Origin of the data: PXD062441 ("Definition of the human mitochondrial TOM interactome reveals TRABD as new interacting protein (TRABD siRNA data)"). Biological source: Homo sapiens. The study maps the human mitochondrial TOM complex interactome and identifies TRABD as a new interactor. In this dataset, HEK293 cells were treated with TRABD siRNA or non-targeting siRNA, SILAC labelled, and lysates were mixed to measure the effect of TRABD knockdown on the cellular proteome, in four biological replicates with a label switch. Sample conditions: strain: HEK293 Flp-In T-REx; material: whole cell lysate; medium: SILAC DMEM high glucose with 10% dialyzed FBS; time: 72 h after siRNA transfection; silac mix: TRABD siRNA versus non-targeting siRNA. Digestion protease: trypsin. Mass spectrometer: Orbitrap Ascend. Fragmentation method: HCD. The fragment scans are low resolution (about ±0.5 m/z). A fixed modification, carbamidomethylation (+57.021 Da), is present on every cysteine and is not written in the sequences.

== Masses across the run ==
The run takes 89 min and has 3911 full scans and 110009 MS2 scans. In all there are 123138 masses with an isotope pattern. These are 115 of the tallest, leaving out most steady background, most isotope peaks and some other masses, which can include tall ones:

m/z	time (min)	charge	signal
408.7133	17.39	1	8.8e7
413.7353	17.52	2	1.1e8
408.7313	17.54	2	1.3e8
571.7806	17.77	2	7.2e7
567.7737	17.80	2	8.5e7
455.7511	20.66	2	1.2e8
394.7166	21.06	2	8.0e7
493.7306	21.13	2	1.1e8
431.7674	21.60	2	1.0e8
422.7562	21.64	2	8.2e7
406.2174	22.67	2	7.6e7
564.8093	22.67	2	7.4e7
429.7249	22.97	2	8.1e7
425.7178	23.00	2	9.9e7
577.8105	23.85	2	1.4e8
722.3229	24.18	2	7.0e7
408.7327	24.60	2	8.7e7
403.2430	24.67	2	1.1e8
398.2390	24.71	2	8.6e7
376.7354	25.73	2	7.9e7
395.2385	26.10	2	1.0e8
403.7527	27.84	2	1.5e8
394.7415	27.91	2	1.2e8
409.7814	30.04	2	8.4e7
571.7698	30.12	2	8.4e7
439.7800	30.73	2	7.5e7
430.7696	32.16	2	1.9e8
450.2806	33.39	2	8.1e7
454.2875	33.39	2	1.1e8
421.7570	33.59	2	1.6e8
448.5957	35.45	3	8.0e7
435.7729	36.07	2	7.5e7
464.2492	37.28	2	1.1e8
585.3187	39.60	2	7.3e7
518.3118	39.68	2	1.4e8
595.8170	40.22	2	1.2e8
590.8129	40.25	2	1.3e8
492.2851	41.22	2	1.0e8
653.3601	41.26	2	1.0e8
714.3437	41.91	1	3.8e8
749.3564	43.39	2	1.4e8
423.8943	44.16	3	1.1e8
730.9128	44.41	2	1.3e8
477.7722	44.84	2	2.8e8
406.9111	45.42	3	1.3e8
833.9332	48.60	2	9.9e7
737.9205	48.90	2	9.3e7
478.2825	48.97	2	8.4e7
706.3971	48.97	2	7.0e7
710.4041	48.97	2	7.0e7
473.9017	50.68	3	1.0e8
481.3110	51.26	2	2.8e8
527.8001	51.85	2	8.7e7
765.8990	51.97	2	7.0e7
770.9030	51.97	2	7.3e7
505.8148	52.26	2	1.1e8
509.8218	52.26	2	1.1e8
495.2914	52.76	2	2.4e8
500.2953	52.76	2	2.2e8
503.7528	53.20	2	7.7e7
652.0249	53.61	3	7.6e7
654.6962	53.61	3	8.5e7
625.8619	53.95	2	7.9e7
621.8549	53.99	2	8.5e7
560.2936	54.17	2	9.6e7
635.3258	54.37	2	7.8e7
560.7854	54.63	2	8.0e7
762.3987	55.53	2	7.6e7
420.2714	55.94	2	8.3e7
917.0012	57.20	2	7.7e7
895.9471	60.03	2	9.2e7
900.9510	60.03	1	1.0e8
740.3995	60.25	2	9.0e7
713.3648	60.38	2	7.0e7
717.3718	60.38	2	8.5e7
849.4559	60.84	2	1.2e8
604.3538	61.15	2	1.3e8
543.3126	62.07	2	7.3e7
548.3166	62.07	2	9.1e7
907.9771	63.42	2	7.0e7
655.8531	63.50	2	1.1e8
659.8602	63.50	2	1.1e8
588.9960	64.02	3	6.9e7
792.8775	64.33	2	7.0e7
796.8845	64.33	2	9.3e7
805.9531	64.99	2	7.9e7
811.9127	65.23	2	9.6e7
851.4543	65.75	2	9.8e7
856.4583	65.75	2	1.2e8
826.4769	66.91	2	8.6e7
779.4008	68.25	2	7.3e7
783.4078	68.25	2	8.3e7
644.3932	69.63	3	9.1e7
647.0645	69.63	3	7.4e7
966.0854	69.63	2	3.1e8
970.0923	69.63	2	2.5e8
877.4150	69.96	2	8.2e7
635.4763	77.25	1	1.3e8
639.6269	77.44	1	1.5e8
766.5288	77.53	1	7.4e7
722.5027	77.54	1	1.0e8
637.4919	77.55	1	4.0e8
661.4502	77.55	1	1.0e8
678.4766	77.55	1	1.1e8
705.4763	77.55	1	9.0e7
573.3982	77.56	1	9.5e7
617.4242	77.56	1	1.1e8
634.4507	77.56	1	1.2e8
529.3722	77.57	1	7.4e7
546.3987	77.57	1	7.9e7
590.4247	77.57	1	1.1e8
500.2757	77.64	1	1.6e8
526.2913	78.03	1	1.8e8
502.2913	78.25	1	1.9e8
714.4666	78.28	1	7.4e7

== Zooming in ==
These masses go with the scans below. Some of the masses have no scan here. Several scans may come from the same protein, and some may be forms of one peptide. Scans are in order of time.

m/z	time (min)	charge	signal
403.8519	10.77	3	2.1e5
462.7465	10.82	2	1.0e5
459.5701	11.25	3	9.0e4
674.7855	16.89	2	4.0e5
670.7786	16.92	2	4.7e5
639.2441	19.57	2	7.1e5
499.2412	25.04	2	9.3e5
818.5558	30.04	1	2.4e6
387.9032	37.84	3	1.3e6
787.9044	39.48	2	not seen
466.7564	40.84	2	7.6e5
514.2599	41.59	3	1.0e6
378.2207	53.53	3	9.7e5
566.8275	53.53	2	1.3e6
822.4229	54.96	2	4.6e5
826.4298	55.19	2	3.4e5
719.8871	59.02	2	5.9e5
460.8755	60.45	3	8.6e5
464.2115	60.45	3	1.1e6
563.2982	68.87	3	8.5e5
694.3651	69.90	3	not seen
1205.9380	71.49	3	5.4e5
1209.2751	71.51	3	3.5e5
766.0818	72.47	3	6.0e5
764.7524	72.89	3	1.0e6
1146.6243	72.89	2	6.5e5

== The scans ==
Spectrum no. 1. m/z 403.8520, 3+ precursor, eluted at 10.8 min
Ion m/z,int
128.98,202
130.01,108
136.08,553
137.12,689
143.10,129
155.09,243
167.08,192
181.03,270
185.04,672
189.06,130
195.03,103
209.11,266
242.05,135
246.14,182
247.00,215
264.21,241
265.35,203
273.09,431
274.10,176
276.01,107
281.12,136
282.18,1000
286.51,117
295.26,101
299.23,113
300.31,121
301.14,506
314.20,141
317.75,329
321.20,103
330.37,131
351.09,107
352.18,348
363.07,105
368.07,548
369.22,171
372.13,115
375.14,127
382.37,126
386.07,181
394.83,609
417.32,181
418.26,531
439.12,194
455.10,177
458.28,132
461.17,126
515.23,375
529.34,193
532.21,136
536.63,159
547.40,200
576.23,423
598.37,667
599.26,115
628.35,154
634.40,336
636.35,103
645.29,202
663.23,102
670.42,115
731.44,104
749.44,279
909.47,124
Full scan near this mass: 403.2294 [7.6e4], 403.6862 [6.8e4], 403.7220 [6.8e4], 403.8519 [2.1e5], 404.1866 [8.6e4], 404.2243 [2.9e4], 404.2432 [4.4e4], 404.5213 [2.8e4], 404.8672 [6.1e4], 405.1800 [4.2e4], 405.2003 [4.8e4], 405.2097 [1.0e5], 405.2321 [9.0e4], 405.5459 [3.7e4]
Fragment assignments: 185.04 [y1 +R(+10)], 282.18 [y2 +P], 418.26 [y3 +K(+8)], 547.40 [y4 +E], 634.40 [y5 +S], 317.75 [y5^2], 749.44 [y6 +D], 375.14 [y6^2], 909.47 [y7 +C], 301.14 [b2 +HY], 461.17 [b3 +C], 576.23 [b4 +D], 663.23 [b5 +S], 264.21 [y2-H2O], 273.09 [a2], 136.08 [imm. Y]
Interpretation: HYCDSEK(+8)PR(+10) (0.99)
From: Testin (TES, Q9UGI8)

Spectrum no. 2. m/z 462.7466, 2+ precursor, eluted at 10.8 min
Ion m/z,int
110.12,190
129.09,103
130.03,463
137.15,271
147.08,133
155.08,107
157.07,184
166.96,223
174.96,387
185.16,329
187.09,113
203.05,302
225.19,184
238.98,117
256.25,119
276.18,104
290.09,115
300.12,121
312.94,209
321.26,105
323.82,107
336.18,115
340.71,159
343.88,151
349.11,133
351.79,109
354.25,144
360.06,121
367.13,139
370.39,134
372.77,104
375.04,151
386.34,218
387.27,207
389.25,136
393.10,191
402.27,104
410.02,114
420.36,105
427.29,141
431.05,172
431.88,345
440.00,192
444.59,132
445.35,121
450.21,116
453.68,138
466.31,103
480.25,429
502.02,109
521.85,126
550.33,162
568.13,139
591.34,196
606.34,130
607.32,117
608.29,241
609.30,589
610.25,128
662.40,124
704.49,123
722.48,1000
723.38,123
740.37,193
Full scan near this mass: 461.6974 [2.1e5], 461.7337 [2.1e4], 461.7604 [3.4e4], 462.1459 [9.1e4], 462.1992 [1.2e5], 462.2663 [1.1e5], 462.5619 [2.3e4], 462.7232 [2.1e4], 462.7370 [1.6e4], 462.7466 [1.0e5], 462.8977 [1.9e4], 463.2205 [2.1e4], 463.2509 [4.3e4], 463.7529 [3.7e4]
Fragment assignments: 155.08 [y1 +K(+8)], 256.25 [y2 +T], 393.10 [y3 +H], 480.25 [y4 +S], 609.30 [y5 +E], 722.48 [y6 +I], 203.05 [b2 +TT], 137.15 [y1-H2O], 185.16 [b2-H2O], 174.96 [a2], 453.68 [p-H2O^2], 110.12 [imm. H], 610.25 [y5 iso1], 723.38 [y6 iso1]
Interpretation: TTIESHTK(+8) (0.99)
From: Nuclear pore complex protein Nup214 (NUP214, P35658)

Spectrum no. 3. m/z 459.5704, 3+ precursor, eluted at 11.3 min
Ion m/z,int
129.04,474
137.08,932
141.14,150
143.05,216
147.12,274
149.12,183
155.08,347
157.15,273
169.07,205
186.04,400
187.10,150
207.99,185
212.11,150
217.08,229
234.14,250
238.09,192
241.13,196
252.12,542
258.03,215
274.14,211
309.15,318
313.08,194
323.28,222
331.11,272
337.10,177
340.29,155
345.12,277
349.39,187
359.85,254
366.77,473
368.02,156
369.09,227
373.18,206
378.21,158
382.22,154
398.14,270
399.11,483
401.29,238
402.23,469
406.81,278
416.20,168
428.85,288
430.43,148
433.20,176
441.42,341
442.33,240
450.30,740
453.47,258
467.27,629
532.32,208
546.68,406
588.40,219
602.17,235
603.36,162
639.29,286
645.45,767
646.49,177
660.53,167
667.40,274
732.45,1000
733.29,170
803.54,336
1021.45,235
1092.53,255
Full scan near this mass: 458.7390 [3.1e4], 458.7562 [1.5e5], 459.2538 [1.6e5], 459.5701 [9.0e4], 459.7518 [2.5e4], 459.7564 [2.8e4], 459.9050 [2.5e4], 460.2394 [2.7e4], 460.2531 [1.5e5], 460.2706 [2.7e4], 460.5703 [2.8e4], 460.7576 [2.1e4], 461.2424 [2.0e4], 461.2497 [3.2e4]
Fragment assignments: 155.08 [y1 +K(+8)], 467.27 [y4 +PTN], 234.14 [y4^2], 1021.45 [y9], 1092.53 [y10 +A], 546.68 [y10^2], 639.29 [y12^2 +GQ], 157.15 [b2 +VG], 337.10 [b7^2], 137.08 [y1-H2O], 129.04 [a2]
Interpretation: VGQADDSTK(+8)PTNK(+8) (0.99)
From: Nuclear pore complex protein Nup214 (NUP214, P35658)

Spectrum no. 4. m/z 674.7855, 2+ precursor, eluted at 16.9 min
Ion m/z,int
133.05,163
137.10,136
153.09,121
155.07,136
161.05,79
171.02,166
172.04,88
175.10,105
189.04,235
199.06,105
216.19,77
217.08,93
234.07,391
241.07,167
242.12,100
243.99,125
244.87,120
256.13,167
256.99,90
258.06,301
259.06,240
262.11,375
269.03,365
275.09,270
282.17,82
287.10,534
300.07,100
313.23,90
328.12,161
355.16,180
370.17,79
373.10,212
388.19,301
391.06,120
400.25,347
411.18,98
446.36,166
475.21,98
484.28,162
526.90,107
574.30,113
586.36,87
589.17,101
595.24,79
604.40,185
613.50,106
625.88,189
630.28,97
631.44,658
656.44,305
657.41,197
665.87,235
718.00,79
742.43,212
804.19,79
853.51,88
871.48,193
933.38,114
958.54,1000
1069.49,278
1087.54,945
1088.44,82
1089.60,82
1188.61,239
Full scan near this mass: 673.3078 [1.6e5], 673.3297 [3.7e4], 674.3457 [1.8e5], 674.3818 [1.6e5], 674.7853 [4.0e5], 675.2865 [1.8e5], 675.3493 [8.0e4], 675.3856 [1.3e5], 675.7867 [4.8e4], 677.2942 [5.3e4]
Fragment assignments: 155.07 [y1 +K(+8)], 256.13 [y2 +T], 355.16 [y3 +V], 484.28 [y4 +E], 613.50 [y5 +E], 742.43 [y6 +E], 871.48 [y7 +E], 958.54 [y8 +S], 1087.54 [y9 +E], 1188.61 [y10 +T], 262.11 [b2 +CT], 391.06 [b3 +E], 137.10 [y1-H2O], 1069.49 [y9-H2O], 373.10 [b3-H2O], 589.17 [b5-H2O], 133.05 [a1], 234.07 [a2], 665.87 [p-H2O^2], 1088.44 [y9 iso1]
Interpretation: CTESEEEEVTK(+8) (0.99)
From: Ubiquitin carboxyl-terminal hydrolase 14 (USP14, P54578)

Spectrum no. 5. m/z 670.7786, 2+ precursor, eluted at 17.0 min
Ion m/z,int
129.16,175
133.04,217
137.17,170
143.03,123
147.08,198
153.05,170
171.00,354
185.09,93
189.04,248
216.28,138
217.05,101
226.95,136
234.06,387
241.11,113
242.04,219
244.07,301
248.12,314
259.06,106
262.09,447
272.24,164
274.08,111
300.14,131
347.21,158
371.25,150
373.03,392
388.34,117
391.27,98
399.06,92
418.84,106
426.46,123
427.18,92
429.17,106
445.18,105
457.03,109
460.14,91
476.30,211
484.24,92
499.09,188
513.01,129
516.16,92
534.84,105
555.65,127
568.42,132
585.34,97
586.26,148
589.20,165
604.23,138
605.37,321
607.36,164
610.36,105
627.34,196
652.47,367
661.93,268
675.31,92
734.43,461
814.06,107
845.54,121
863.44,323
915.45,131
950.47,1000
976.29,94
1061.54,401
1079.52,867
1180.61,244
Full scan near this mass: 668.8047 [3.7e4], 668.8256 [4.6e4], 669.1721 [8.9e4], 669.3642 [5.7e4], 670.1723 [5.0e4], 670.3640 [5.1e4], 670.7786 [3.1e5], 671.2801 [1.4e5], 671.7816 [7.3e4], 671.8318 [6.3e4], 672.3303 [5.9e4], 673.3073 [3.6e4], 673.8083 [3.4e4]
Compared with scan 4, this peptide measures about 8.01 Da lighter. Recurring here: scan 4's b2 and b3. Shifted by that mass: scan 4's y1 to 147.08, y2 to 248.12, y3 to 347.21, y4 to 476.30, y5 to 605.37.
Fragment assignments: 147.08 [y1 +K], 248.12 [y2 +T], 347.21 [y3 +V], 476.30 [y4 +E], 605.37 [y5 +E], 734.43 [y6 +E], 863.44 [y7 +E], 950.47 [y8 +S], 1079.52 [y9 +E], 1180.61 [y10 +T], 262.09 [b2 +CT], 391.27 [b3 +E], 607.36 [b5 +SE], 129.16 [y1-H2O], 244.07 [b2-H2O], 460.14 [b4-H2O], 589.20 [b5-H2O], 976.29 [b8-H2O], 133.04 [a1], 234.06 [a2], 661.93 [p-H2O^2]
Interpretation: CTESEEEEVTK (0.99)
From: Ubiquitin carboxyl-terminal hydrolase 14 (USP14, P54578)

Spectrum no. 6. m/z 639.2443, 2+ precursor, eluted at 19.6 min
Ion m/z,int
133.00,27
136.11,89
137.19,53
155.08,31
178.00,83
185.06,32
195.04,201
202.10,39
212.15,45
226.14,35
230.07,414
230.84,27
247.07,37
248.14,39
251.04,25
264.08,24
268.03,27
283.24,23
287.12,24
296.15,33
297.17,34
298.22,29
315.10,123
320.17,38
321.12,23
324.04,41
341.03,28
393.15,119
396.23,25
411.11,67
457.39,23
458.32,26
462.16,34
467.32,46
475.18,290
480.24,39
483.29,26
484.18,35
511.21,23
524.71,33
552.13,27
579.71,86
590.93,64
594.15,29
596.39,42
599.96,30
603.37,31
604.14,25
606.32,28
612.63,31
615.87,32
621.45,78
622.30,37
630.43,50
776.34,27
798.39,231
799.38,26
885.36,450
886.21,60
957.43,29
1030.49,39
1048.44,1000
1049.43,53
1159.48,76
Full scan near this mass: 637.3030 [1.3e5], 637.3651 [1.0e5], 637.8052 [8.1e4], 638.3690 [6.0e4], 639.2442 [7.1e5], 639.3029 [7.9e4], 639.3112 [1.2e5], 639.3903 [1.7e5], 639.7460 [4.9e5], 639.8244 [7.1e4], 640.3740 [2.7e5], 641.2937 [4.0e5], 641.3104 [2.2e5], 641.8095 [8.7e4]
Fragment assignments: 155.08 [y1 +K(+8)], 315.10 [y2 +C], 475.18 [y3 +C], 798.39 [y5 +CY], 885.36 [y6 +S], 1048.44 [y7 +Y], 524.71 [y7^2], 230.07 [b2 +TQ], 393.15 [b3 +Y], 480.24 [b4 +S], 297.17 [y2-H2O], 1159.48 [y8-NH3], 579.71 [y8-H2O^2], 212.15 [b2-H2O], 462.16 [b4-H2O], 202.10 [a2], 136.11 [imm. Y], 799.38 [y5 iso1], 886.21 [y6 iso1], 1049.43 [y7 iso1]
Interpretation: TQYSCYCCK(+8) (0.99)
From: Testin (TES, Q9UGI8)

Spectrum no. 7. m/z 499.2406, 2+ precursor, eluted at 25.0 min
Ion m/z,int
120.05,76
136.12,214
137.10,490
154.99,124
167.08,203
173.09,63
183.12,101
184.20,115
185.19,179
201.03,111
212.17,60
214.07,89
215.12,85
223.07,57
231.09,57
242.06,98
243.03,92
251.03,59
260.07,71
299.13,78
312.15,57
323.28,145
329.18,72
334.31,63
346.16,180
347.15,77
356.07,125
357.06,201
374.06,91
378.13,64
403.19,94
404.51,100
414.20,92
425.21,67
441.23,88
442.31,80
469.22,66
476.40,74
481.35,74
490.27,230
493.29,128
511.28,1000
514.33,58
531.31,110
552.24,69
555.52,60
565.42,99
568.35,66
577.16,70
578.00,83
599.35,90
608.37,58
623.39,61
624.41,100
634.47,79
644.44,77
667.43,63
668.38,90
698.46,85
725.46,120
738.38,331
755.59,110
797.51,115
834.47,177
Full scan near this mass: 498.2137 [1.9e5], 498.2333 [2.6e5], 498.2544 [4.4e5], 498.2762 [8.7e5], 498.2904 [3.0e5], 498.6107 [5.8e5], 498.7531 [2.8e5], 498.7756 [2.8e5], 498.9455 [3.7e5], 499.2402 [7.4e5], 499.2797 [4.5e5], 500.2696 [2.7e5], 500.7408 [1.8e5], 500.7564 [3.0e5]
Fragment assignments: 185.19 [y1 +R(+10)], 414.20 [y4 +GGD], 511.28 [y5 +P], 624.41 [y6 +I], 738.38 [y7 +N], 260.07 [b2 +QM], 374.06 [b3 +N], 698.46 [b7], 167.08 [y1-H2O], 493.29 [y5-H2O], 242.06 [b2-H2O], 469.22 [b4-H2O], 623.39 [b6-H2O], 346.16 [a3], 357.06 [b3-NH3 or y3], 490.27 [p-H2O^2]
Interpretation: QMNIPGGDR(+10) (0.99)
From: Testin (TES, Q9UGI8)

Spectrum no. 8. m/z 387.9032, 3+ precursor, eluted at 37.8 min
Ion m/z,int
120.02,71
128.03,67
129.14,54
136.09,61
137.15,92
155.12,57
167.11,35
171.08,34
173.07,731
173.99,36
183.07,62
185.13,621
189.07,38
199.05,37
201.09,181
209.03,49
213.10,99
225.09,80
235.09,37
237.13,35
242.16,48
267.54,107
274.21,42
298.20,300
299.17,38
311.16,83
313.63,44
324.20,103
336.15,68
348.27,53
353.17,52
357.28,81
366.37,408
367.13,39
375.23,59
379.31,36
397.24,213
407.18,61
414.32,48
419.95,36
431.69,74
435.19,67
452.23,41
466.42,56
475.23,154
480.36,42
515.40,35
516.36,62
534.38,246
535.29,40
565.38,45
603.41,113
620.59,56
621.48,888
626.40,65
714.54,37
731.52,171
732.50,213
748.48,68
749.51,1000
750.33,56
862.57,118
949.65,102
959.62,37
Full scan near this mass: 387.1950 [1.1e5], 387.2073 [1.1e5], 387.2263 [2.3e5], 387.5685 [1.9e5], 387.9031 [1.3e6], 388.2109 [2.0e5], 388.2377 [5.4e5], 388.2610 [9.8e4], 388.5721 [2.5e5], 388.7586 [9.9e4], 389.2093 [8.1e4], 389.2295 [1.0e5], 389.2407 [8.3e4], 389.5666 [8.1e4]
Fragment assignments: 185.13 [y1 +R(+10)], 298.20 [y2 +I], 397.24 [y3 +V], 534.38 [y4 +H], 621.48 [y5 +S], 311.16 [y5^2], 749.51 [y6 +Q], 375.23 [y6^2], 862.57 [y7 +I], 949.65 [y8 +S], 475.23 [y8^2], 213.10 [b2 +VL], 167.11 [y1-H2O], 379.31 [y3-H2O], 516.36 [y4-H2O], 603.41 [y5-H2O], 732.50 [y6-NH3], 366.37 [y6-H2O^2], 748.48 [b7-NH3], 959.62 [b9-H2O], 535.29 [y4 iso1], 750.33 [y6 iso1]
Interpretation: VLSIQSHVIR(+10) (0.99)
From: Pyridoxal kinase (PDXK, O00764)

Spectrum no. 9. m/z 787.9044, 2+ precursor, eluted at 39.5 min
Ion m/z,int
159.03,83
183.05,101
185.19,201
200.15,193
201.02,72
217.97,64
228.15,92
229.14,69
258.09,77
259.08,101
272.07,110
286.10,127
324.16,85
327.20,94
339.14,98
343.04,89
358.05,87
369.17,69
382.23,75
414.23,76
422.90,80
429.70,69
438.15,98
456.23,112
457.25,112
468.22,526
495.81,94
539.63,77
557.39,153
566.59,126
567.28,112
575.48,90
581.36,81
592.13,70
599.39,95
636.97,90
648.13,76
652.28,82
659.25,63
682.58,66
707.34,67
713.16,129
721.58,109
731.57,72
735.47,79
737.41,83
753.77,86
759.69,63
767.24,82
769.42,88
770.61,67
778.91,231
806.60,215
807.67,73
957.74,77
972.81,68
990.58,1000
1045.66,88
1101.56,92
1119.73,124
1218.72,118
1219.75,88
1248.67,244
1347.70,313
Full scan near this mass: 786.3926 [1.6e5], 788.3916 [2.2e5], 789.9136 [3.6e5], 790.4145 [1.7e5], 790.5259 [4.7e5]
Fragment assignments: 185.19 [y1 +R(+10)], 468.22 [y4 +PAD], 581.36 [y5 +L], 806.60 [y7 +PQ], 990.58 [y9 +PS], 495.81 [y9^2], 1119.73 [y10 +E], 1248.67 [y11 +E], 1347.70 [y12 +V], 228.15 [b2 +QV], 327.20 [b3 +V], 456.23 [b4 +E], 682.58 [b6 +EP], 769.42 [b7 +S], 1101.56 [y10-H2O], 438.15 [b4-H2O], 567.28 [b5-H2O], 200.15 [a2], 557.39 [a5], 778.91 [p-H2O^2], 807.67 [y7 iso1]
Interpretation: QVVEEPSPQLPADR(+10) (0.98)
From: Dual specificity mitogen-activated protein kinase kinase 3 (MAP2K3, P46734)

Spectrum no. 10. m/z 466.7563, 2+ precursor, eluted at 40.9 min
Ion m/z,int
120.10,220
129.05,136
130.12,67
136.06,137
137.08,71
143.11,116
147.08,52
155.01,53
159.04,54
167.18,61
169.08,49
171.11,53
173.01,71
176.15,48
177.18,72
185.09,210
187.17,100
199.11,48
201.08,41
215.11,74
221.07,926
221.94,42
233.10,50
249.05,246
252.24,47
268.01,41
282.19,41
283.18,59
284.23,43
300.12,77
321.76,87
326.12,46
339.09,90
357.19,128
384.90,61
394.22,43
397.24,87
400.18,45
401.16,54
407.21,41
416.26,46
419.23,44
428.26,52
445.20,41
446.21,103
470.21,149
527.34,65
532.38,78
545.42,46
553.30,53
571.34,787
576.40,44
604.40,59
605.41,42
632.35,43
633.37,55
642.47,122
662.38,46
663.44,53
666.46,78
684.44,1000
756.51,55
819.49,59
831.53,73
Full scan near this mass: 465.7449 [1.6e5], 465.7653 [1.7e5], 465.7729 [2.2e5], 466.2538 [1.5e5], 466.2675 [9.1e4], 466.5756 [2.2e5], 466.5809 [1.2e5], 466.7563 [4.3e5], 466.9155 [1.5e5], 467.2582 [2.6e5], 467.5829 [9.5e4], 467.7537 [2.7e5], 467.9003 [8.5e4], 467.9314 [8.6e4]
Fragment assignments: 185.09 [y1 +R(+10)], 300.12 [y2 +D], 357.19 [y3 +G], 470.21 [y4 +I], 571.34 [y5 +T], 684.44 [y6 +I], 831.53 [y7 +F], 249.05 [b2 +TF], 576.40 [b5 +ITI], 633.37 [b6 +G], 167.18 [y1-H2O], 282.19 [y2-H2O], 283.18 [y2-NH3], 339.09 [y3-H2O], 553.30 [y5-H2O], 666.46 [y6-H2O], 445.20 [b4-H2O], 221.07 [a2], 120.10 [imm. F]
Interpretation: TFITIGDR(+10) (0.99)
From: Dual specificity mitogen-activated protein kinase kinase 3 (MAP2K3, P46734)

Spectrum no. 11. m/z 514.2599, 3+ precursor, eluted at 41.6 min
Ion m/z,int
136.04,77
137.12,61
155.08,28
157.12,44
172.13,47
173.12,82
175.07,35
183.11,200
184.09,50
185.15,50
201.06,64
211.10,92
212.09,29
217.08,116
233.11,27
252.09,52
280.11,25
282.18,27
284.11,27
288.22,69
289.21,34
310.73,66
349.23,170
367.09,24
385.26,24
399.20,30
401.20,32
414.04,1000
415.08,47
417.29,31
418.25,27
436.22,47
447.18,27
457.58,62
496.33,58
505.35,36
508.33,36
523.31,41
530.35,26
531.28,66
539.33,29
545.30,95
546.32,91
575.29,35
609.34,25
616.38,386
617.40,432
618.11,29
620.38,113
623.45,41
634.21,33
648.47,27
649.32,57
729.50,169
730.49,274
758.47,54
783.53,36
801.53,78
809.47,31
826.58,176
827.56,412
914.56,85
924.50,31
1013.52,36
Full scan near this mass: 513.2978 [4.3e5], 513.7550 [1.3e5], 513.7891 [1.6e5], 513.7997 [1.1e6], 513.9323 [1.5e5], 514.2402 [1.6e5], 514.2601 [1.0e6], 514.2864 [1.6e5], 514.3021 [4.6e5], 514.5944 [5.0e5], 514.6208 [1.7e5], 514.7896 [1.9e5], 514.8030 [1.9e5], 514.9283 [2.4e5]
Fragment assignments: 155.08 [y1 +K(+8)], 252.09 [y2 +P], 349.23 [y3 +P], 436.22 [y4 +S], 523.31 [y5 +S], 620.38 [y6 +P], 310.73 [y6^2], 783.53 [y7 +Y], 1013.52 [y9 +DD], 575.29 [y10^2 +K(+8)], 758.47 [b6], 505.35 [y5-H2O], 217.08 [a2], 136.04 [imm. Y]
Interpretation: MLFK(+8)DDYPSSPPK(+8) (0.90)
From: SUMO-conjugating enzyme UBC9 (UBE2I, P63279)

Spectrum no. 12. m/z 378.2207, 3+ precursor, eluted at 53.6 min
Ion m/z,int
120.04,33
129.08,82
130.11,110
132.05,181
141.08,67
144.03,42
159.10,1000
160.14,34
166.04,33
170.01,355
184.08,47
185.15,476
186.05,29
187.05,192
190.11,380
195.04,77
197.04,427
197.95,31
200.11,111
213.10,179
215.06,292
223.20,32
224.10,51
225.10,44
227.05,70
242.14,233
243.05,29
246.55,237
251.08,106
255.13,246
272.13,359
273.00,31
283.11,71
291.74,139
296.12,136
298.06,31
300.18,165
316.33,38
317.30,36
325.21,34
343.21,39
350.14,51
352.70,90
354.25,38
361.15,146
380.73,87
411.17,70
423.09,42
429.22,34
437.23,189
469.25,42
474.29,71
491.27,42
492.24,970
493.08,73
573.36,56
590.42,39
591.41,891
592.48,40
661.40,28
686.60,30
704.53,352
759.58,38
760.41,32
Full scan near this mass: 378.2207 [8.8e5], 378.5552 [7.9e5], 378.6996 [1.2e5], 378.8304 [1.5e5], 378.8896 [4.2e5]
Fragment assignments: 185.15 [y1 +R(+10)], 242.14 [y2 +G], 190.11 [y3^2 +H], 492.24 [y4 +I], 246.55 [y4^2], 591.41 [y5 +V], 296.12 [y5^2], 704.53 [y6 +L], 352.70 [y6^2], 429.22 [b3 +ELW], 272.13 [b4^2 +L], 361.15 [y3-H2O], 411.17 [b3-H2O], 215.06 [a2 or b3^2], 437.23 [b7-H2O^2 or y7-NH3^2], 159.10 [imm. W], 493.08 [y4 iso1], 592.48 [y5 iso1]
Interpretation: ELWLVIHGR(+10) (0.99)
From: Cytochrome b5 type B (CYB5B, O43169)

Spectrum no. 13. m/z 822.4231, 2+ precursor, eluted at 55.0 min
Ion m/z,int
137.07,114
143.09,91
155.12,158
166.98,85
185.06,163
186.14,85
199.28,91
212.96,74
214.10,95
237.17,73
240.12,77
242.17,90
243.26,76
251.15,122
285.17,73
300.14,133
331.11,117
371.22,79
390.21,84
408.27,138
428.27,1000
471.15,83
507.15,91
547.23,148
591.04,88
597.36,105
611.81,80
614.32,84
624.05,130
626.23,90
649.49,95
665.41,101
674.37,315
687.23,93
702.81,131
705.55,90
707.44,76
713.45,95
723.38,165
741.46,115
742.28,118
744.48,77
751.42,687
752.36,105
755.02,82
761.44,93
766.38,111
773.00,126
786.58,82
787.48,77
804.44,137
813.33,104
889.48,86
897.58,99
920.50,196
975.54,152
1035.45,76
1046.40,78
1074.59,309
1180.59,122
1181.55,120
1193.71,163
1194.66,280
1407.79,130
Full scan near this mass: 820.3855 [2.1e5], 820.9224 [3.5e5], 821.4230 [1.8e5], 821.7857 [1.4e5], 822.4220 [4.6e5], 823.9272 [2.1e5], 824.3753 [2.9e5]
Fragment assignments: 331.11 [y3 +PSK], 428.27 [y4 +P], 674.37 [y6 +FV], 761.44 [y7 +S], 1193.71 [y11], 597.36 [y11^2], 702.81 [y14^2 +GPG], 751.42 [y15^2 +P], 143.09 [b2 +AA], 240.12 [b3 +P], 744.48 [y7-NH3], 813.33 [p-H2O^2]
Interpretation: AAPGPGPSTFSFVPPSK (0.99)
From: Nuclear pore complex protein Nup214 (NUP214, P35658)

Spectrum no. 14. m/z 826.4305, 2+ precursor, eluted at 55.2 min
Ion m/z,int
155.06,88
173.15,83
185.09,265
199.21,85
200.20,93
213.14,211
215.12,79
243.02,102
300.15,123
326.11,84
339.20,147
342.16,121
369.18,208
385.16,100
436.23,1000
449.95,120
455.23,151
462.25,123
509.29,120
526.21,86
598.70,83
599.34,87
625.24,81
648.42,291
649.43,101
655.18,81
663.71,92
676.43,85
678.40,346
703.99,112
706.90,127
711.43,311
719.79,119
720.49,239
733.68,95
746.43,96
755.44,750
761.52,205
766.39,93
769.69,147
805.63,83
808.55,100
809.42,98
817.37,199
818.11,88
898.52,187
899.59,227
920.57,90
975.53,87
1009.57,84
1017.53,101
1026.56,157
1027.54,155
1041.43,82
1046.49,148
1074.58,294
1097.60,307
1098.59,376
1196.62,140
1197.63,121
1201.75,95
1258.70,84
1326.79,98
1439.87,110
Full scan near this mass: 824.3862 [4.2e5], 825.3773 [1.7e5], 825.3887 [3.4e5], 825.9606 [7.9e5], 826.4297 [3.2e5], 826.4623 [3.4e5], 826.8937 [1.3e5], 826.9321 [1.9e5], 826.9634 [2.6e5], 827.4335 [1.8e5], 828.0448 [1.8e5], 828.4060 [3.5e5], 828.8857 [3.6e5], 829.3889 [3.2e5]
Relative to scan 13, this peptide measures about 8.01 Da heavier. Moved by the same mass, divided by the ion's charge: scan 13's y3 to 339.20, y4 to 436.23, y11 to 1201.75, y14^2 to 706.90, y15^2 to 755.44.
Fragment assignments: 155.06 [y1 +K(+8)], 339.20 [y3 +PS], 436.23 [y4 +P], 1017.53 [y9], 509.29 [y9^2], 1201.75 [y11 +PS], 1258.70 [y12 +G], 678.40 [y13^2 +P], 706.90 [y14^2 +G], 755.44 [y15^2 +P], 898.52 [y8-H2O], 817.37 [p-H2O^2]
Interpretation: AAPGPGPSTFSFVPPSK(+8) (0.99)
From: Nuclear pore complex protein Nup214 (NUP214, P35658)

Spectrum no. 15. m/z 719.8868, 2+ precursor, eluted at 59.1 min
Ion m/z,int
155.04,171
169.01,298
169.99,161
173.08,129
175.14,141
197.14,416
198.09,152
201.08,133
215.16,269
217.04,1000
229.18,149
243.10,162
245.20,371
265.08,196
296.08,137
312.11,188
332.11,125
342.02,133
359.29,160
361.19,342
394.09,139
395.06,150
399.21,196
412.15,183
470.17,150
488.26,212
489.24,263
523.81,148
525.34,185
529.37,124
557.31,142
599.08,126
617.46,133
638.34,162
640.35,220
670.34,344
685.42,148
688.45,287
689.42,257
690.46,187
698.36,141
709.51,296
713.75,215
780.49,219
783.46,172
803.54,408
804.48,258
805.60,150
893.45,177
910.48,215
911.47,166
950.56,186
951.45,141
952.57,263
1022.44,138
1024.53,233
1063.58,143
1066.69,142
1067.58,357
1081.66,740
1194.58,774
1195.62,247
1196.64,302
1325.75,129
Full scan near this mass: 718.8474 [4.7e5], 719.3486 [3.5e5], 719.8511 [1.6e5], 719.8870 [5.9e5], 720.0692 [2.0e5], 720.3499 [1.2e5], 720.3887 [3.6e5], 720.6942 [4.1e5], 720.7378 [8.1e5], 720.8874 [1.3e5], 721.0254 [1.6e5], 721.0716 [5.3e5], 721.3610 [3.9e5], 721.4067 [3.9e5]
Fragment assignments: 155.04 [y1 +K(+8)], 412.15 [y3 +EQ], 525.34 [y4 +L], 638.34 [y5 +L], 709.51 [y6 +A], 780.49 [y7 +A], 1024.53 [y9 +DE], 1081.66 [y10 +G], 1194.58 [y11 +L], 1325.75 [y12 +M], 245.20 [b2 +IM], 1063.58 [y10-H2O], 783.46 [b8-H2O], 217.04 [a2], 1195.62 [y11 iso1]
Interpretation: IMLGDEAALLEQK(+8) (0.99)
From: Nuclear pore complex protein Nup85 (NUP85, Q9BW27)

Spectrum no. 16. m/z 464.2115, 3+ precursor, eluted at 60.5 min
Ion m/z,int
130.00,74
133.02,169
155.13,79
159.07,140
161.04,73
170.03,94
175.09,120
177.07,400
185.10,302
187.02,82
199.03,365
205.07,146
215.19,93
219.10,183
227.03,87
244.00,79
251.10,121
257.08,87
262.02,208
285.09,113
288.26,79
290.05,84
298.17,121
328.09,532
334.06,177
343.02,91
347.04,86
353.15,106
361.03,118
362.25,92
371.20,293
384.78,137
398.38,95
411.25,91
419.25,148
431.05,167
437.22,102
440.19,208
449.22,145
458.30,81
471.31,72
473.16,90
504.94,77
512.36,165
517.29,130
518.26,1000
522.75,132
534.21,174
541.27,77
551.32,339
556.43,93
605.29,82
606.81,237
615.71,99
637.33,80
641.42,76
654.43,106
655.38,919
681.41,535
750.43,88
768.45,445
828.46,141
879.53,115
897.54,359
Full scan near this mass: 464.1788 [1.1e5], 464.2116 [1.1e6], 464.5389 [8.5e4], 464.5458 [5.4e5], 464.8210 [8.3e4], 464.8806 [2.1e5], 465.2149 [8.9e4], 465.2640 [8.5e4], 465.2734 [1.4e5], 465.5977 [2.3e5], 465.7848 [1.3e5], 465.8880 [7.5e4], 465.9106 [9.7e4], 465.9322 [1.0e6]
Fragment assignments: 185.10 [y1 +R(+10)], 371.20 [y2 +W], 518.26 [y3 +F], 655.38 [y4 +H], 328.09 [y4^2], 768.45 [y5 +L], 384.78 [y5^2], 897.54 [y6 +E], 449.22 [y6^2], 522.75 [y7^2 +F], 551.32 [y8^2 +G], 290.05 [b2 +CE], 347.04 [b3 +G], 437.22 [b7^2], 637.33 [y4-H2O], 133.02 [a1], 262.02 [a2], 458.30 [p-H2O^3], 159.07 [imm. W]
Interpretation: CEGFELHFWR(+10) (0.99)
From: Testin (TES, Q9UGI8)

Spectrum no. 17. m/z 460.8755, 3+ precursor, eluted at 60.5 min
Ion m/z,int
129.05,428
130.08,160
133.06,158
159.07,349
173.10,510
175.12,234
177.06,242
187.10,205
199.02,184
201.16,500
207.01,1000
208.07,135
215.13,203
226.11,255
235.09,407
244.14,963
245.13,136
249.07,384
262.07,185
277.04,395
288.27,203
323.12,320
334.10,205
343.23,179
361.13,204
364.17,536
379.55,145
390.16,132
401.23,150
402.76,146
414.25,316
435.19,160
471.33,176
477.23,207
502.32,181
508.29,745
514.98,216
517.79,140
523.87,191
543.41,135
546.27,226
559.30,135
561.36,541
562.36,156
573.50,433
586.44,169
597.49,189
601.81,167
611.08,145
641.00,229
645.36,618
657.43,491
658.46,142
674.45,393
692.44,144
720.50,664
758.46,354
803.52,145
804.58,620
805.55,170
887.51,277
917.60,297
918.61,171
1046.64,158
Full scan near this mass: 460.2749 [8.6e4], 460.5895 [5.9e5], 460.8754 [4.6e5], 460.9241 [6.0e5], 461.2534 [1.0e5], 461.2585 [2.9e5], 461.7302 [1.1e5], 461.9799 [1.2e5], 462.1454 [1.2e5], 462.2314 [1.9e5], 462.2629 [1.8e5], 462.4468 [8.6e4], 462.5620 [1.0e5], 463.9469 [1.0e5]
Against scan 16, the neutral mass is about 10.01 Da lighter. Moved by the same mass: scan 16's y1 to 175.12, y2 to 361.13, y3 to 508.29, y4 to 645.36, y5 to 758.46.
Fragment assignments: 175.12 [y1 +R], 361.13 [y2 +W], 508.29 [y3 +F], 645.36 [y4 +H], 758.46 [y5 +L], 887.51 [y6 +E], 517.79 [y7^2 +F], 546.27 [y8^2 +G], 611.08 [y9^2 +E], 343.23 [y2-H2O], 133.06 [a1], 262.07 [a2], 159.07 [imm. W]
Interpretation: CEGFELHFWR (0.99)
From: Testin (TES, Q9UGI8)

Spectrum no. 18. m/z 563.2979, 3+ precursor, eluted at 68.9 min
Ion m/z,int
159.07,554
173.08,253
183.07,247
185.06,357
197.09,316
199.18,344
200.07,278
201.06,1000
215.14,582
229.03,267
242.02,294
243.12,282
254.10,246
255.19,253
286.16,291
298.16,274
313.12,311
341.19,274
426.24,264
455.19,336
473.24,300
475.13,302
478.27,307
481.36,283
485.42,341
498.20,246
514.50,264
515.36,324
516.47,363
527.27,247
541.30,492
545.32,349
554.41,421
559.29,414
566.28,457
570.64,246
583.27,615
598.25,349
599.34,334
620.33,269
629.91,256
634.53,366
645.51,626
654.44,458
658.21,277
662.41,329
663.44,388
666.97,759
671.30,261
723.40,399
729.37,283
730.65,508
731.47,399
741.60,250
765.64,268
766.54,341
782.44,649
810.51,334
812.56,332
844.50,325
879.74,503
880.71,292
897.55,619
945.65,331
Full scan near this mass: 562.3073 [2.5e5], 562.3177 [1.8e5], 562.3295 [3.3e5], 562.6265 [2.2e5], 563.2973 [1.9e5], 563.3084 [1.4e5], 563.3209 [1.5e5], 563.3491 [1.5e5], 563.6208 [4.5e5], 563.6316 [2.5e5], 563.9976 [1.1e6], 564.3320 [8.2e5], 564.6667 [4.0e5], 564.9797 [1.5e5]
Fragment assignments: 185.06 [y1 +R(+10)], 286.16 [y2 +T], 498.20 [y4 +LV], 645.51 [y5 +F], 782.44 [y6 +H], 945.65 [y7 +Y], 473.24 [y7^2], 566.28 [y8^2 +W], 666.97 [y10^2 +SN], 723.40 [y11^2 +L], 481.36 [y4-NH3], 215.14 [a2], 159.07 [imm. W]
Interpretation: ELLSNWYHFLVTR(+10) (0.99)
From: Nuclear pore complex protein Nup85 (NUP85, Q9BW27)

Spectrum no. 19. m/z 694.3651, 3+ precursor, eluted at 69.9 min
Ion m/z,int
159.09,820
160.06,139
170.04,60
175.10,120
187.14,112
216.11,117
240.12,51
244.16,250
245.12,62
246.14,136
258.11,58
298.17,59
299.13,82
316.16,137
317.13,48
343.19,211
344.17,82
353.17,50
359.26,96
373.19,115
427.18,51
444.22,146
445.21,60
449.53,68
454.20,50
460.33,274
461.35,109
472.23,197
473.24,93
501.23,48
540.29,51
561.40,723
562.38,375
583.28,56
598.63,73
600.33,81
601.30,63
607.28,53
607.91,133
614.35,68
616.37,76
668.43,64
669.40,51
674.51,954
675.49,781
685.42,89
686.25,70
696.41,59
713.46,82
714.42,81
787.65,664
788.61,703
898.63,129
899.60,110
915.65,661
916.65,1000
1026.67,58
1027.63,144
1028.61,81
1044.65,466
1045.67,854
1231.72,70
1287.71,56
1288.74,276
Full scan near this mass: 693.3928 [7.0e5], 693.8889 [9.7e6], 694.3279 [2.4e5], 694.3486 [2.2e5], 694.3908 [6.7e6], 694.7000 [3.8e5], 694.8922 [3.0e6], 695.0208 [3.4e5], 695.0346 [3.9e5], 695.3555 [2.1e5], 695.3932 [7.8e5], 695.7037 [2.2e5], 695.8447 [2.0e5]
Fragment assignments: 246.14 [y2 +VK], 159.09 [y3^2 +A], 1026.67 [y10], 343.19 [b3 +KIT], 472.23 [b4 +E], 685.42 [b6 +VN], 299.13 [y3-H2O], 561.40 [y11-H2O^2], 454.20 [b4-H2O], 668.43 [b6-NH3], 444.22 [y5-NH3 or a4]
Interpretation: KITEVNGLSLESTTM(ox)GSAVK (0.45)
From: PDZ domain-containing protein 7 (PDZD7, Q9H5P4), if the peptide is right

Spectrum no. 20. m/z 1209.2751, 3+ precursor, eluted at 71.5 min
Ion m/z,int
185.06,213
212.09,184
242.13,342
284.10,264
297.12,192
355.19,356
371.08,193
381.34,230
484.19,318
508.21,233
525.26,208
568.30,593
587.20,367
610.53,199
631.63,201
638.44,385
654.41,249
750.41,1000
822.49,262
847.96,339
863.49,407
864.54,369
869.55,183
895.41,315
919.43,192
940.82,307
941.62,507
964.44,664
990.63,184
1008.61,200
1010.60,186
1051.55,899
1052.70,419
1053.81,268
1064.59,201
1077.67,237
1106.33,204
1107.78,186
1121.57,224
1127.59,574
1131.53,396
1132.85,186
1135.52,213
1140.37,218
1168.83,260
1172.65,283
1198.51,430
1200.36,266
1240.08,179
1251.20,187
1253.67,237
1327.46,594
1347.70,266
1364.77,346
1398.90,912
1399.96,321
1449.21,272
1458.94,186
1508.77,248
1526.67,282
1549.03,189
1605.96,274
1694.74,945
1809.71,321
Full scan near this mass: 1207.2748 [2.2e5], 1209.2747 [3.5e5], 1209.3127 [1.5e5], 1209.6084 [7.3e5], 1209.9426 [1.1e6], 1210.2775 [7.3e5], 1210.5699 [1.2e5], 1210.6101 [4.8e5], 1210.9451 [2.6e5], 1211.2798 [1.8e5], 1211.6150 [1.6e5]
Fragment assignments: 185.06 [y1 +R(+10)], 587.20 [y4 +CQN], 750.41 [y5 +Y], 863.49 [y6 +I], 964.44 [y7 +T], 1127.59 [y8 +Y], 1198.51 [y9 +A], 1327.46 [y10 +E], 1526.67 [y12 +QA], 1694.74 [y14 +PA], 847.96 [y14^2], 1809.71 [y15 +D], 1131.53 [y19^2], 242.13 [b2 +QI], 355.19 [b3 +L], 525.26 [b5 +LG], 638.44 [b6 +I], 895.41 [b8 +QE], 1008.61 [b9 +L], 1121.57 [b10 +L], 1364.77 [b12 +NE], 508.21 [b5-NH3], 990.63 [b9-H2O], 1347.70 [b12-NH3]
Interpretation: QILLGIQELLNEPNIQDPAQAEAYTIYCQNR(+10) (0.99)
From: SUMO-conjugating enzyme UBC9 (UBE2I, P63279)

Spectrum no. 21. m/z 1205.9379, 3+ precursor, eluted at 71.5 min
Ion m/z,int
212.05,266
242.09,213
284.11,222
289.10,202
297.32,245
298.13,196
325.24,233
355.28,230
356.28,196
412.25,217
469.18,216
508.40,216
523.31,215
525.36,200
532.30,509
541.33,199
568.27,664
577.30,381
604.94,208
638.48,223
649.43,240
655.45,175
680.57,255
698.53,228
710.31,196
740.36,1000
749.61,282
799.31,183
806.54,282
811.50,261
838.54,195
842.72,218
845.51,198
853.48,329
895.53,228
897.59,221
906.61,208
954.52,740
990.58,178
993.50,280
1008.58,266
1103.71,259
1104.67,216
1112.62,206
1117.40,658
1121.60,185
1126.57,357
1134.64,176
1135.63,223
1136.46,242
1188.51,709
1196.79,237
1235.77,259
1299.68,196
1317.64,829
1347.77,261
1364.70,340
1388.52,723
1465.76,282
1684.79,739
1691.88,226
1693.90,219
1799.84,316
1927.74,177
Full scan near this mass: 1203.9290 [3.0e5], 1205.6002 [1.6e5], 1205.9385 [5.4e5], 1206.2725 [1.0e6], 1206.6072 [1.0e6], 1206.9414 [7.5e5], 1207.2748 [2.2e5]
Against scan 20, this peptide measures about 10.01 Da lighter. Recurring here: scan 20's b2, b3, b5, b6, b8, b9, b10 and b12. Shifted by that mass: scan 20's y4 to 577.30, y5 to 740.36, y6 to 853.48, y7 to 954.52, y8 to 1117.40.
Fragment assignments: 289.10 [y2 +NR], 577.30 [y4 +CQ], 740.36 [y5 +Y], 853.48 [y6 +I], 954.52 [y7 +T], 1117.40 [y8 +Y], 1188.51 [y9 +A], 1317.64 [y10 +E], 1388.52 [y11 +A], 1684.79 [y14 +PAQ], 1799.84 [y15 +D], 1126.57 [y19^2], 242.09 [b2 +QI], 355.28 [b3 +L], 525.36 [b5 +LG], 638.48 [b6 +I], 895.53 [b8 +QE], 1008.58 [b9 +L], 1121.60 [b10 +L], 1235.77 [b11 +N], 1364.70 [b12 +E], 1299.68 [y10-H2O], 508.40 [b5-NH3], 990.58 [b9-H2O], 1103.71 [b10-H2O], 1347.77 [b12-NH3]
Interpretation: QILLGIQELLNEPNIQDPAQAEAYTIYCQNR (0.99)
From: SUMO-conjugating enzyme UBC9 (UBE2I, P63279)

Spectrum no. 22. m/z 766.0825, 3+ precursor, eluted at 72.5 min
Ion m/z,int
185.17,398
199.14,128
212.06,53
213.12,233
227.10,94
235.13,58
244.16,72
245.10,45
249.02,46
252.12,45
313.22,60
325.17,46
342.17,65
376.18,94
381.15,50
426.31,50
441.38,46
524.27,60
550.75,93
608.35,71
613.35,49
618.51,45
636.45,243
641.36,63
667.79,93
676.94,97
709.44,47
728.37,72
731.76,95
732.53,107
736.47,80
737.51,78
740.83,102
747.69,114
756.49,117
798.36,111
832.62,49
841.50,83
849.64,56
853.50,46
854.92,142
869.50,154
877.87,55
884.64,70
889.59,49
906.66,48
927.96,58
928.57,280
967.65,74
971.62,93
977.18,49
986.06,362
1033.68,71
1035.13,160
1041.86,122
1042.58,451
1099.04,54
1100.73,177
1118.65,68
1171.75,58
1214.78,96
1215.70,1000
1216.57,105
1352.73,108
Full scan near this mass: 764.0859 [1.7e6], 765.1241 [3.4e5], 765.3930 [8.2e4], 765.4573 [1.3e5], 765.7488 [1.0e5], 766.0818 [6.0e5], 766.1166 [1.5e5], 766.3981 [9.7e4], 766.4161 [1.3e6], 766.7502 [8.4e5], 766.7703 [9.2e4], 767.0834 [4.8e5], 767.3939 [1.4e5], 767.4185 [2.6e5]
Fragment assignments: 185.17 [y1 +R(+10)], 313.22 [y2 +Q], 426.31 [y3 +I], 636.45 [y5 +PL], 884.64 [y7 +FT], 971.62 [y8 +S], 1118.65 [y9 +F], 1215.70 [y10 +P], 608.35 [y10^2], 1352.73 [y11 +H], 676.94 [y11^2], 740.83 [y12^2 +Q], 798.36 [y13^2 +D], 854.92 [y14^2 +L], 928.57 [y15^2 +F], 986.06 [y16^2 +D], 1042.58 [y17^2 +L], 1099.04 [y18^2 +L], 213.12 [b2 +VL], 441.38 [b4 +LD], 618.51 [y5-H2O], 550.75 [y9-H2O^2], 667.79 [y11-H2O^2], 977.18 [y16-H2O^2], 1033.68 [y17-H2O^2], 1216.57 [y10 iso1]
Interpretation: VLLDFLDQHPFSFTPLIQR(+10) (0.99)
From: Importin-11 (IPO11, Q9UI26)

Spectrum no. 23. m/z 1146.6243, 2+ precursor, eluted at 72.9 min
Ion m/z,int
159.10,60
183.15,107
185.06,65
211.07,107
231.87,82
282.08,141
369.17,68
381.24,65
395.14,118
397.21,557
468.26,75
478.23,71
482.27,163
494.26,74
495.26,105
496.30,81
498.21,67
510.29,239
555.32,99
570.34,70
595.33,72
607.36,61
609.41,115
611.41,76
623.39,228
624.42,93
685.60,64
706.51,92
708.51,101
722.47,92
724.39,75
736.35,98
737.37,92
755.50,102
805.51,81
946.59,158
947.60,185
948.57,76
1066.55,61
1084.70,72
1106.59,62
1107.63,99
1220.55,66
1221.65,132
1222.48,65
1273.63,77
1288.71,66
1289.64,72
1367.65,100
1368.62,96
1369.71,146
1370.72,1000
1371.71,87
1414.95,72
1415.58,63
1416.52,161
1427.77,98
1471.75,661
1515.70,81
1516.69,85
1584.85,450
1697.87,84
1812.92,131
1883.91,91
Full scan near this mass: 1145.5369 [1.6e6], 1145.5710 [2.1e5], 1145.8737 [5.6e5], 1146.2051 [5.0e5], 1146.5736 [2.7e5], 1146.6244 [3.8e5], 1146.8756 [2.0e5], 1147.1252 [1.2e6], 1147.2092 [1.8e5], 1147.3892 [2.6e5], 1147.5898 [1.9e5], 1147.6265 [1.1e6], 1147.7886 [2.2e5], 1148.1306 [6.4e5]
Fragment assignments: 185.06 [y1 +R(+10)], 555.32 [y5], 755.50 [y7 +AE], 1273.63 [y11], 1370.72 [y12 +P], 1471.75 [y13 +T], 736.35 [y13^2], 1584.85 [y14 +I], 1697.87 [y15 +I], 1812.92 [y16 +D], 1883.91 [y17 +A], 595.33 [b6], 708.51 [b7 +I], 381.24 [a4], 1371.71 [y12 iso1]
Interpretation: VVPLADIITPNQFEAELLSGR(+10) (0.99)
From: Pyridoxal kinase (PDXK, O00764)

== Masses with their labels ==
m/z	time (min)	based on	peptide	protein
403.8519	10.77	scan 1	HYCDSEK(+8)PR(+10)	TES
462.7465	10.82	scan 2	TTIESHTK(+8)	NUP214
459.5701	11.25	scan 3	VGQADDSTK(+8)PTNK(+8)	NUP214
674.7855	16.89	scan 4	CTESEEEEVTK(+8)	USP14
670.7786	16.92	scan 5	CTESEEEEVTK	USP14
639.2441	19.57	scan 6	TQYSCYCCK(+8)	TES
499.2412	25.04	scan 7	QMNIPGGDR(+10)	TES
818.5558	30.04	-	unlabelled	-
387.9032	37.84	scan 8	VLSIQSHVIR(+10)	PDXK
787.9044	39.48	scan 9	QVVEEPSPQLPADR(+10)	MAP2K3
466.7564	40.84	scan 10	TFITIGDR(+10)	MAP2K3
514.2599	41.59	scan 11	MLFK(+8)DDYPSSPPK(+8)	UBE2I
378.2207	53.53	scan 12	ELWLVIHGR(+10)	CYB5B
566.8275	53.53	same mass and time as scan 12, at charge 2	ELWLVIHGR(+10)	CYB5B
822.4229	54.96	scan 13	AAPGPGPSTFSFVPPSK	NUP214
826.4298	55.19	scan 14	AAPGPGPSTFSFVPPSK(+8)	NUP214
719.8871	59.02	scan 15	IMLGDEAALLEQK(+8)	NUP85
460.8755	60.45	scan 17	CEGFELHFWR	TES
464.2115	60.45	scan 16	CEGFELHFWR(+10)	TES
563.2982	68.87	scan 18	ELLSNWYHFLVTR(+10)	NUP85
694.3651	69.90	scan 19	KITEVNGLSLESTTM(ox)GSAVK (only a guess)	PDZD7, if the peptide is right
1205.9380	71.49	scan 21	QILLGIQELLNEPNIQDPAQAEAYTIYCQNR	UBE2I
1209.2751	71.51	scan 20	QILLGIQELLNEPNIQDPAQAEAYTIYCQNR(+10)	UBE2I
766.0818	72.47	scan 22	VLLDFLDQHPFSFTPLIQR(+10)	IPO11
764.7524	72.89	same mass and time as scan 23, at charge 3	VVPLADIITPNQFEAELLSGR(+10)	PDXK
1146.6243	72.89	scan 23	VVPLADIITPNQFEAELLSGR(+10)	PDXK

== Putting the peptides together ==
- Scans 1, 6, 7, 16 and 17: 4 peptides of Testin (TES, Q9UGI8). These scans cover residues 29-38, 205-213, 232-240 and 292-300 of its 421 residues.
- Scans 2, 3, 13 and 14: 3 peptides of Nuclear pore complex protein Nup214 (NUP214, P35658). These scans cover residues 511-527, 923-930 and 1339-1351 of its 2090 residues.
- Scans 8 and 23: 2 peptides of Pyridoxal kinase (PDXK, O00764). These scans cover residues 7-16 and 140-160 of its 312 residues.
- Scans 9 and 10: 2 peptides of Dual specificity mitogen-activated protein kinase kinase 3 (MAP2K3, P46734). These scans cover residues 48-55 and 280-293 of its 347 residues.
- Scans 11, 20 and 21: 2 peptides of SUMO-conjugating enzyme UBC9 (UBE2I, P63279). These scans cover residues 62-74 and 111-141 of its 158 residues.
- Scans 15 and 18: 2 peptides of Nuclear pore complex protein Nup85 (NUP85, Q9BW27). These scans cover residues 286-311 of its 656 residues.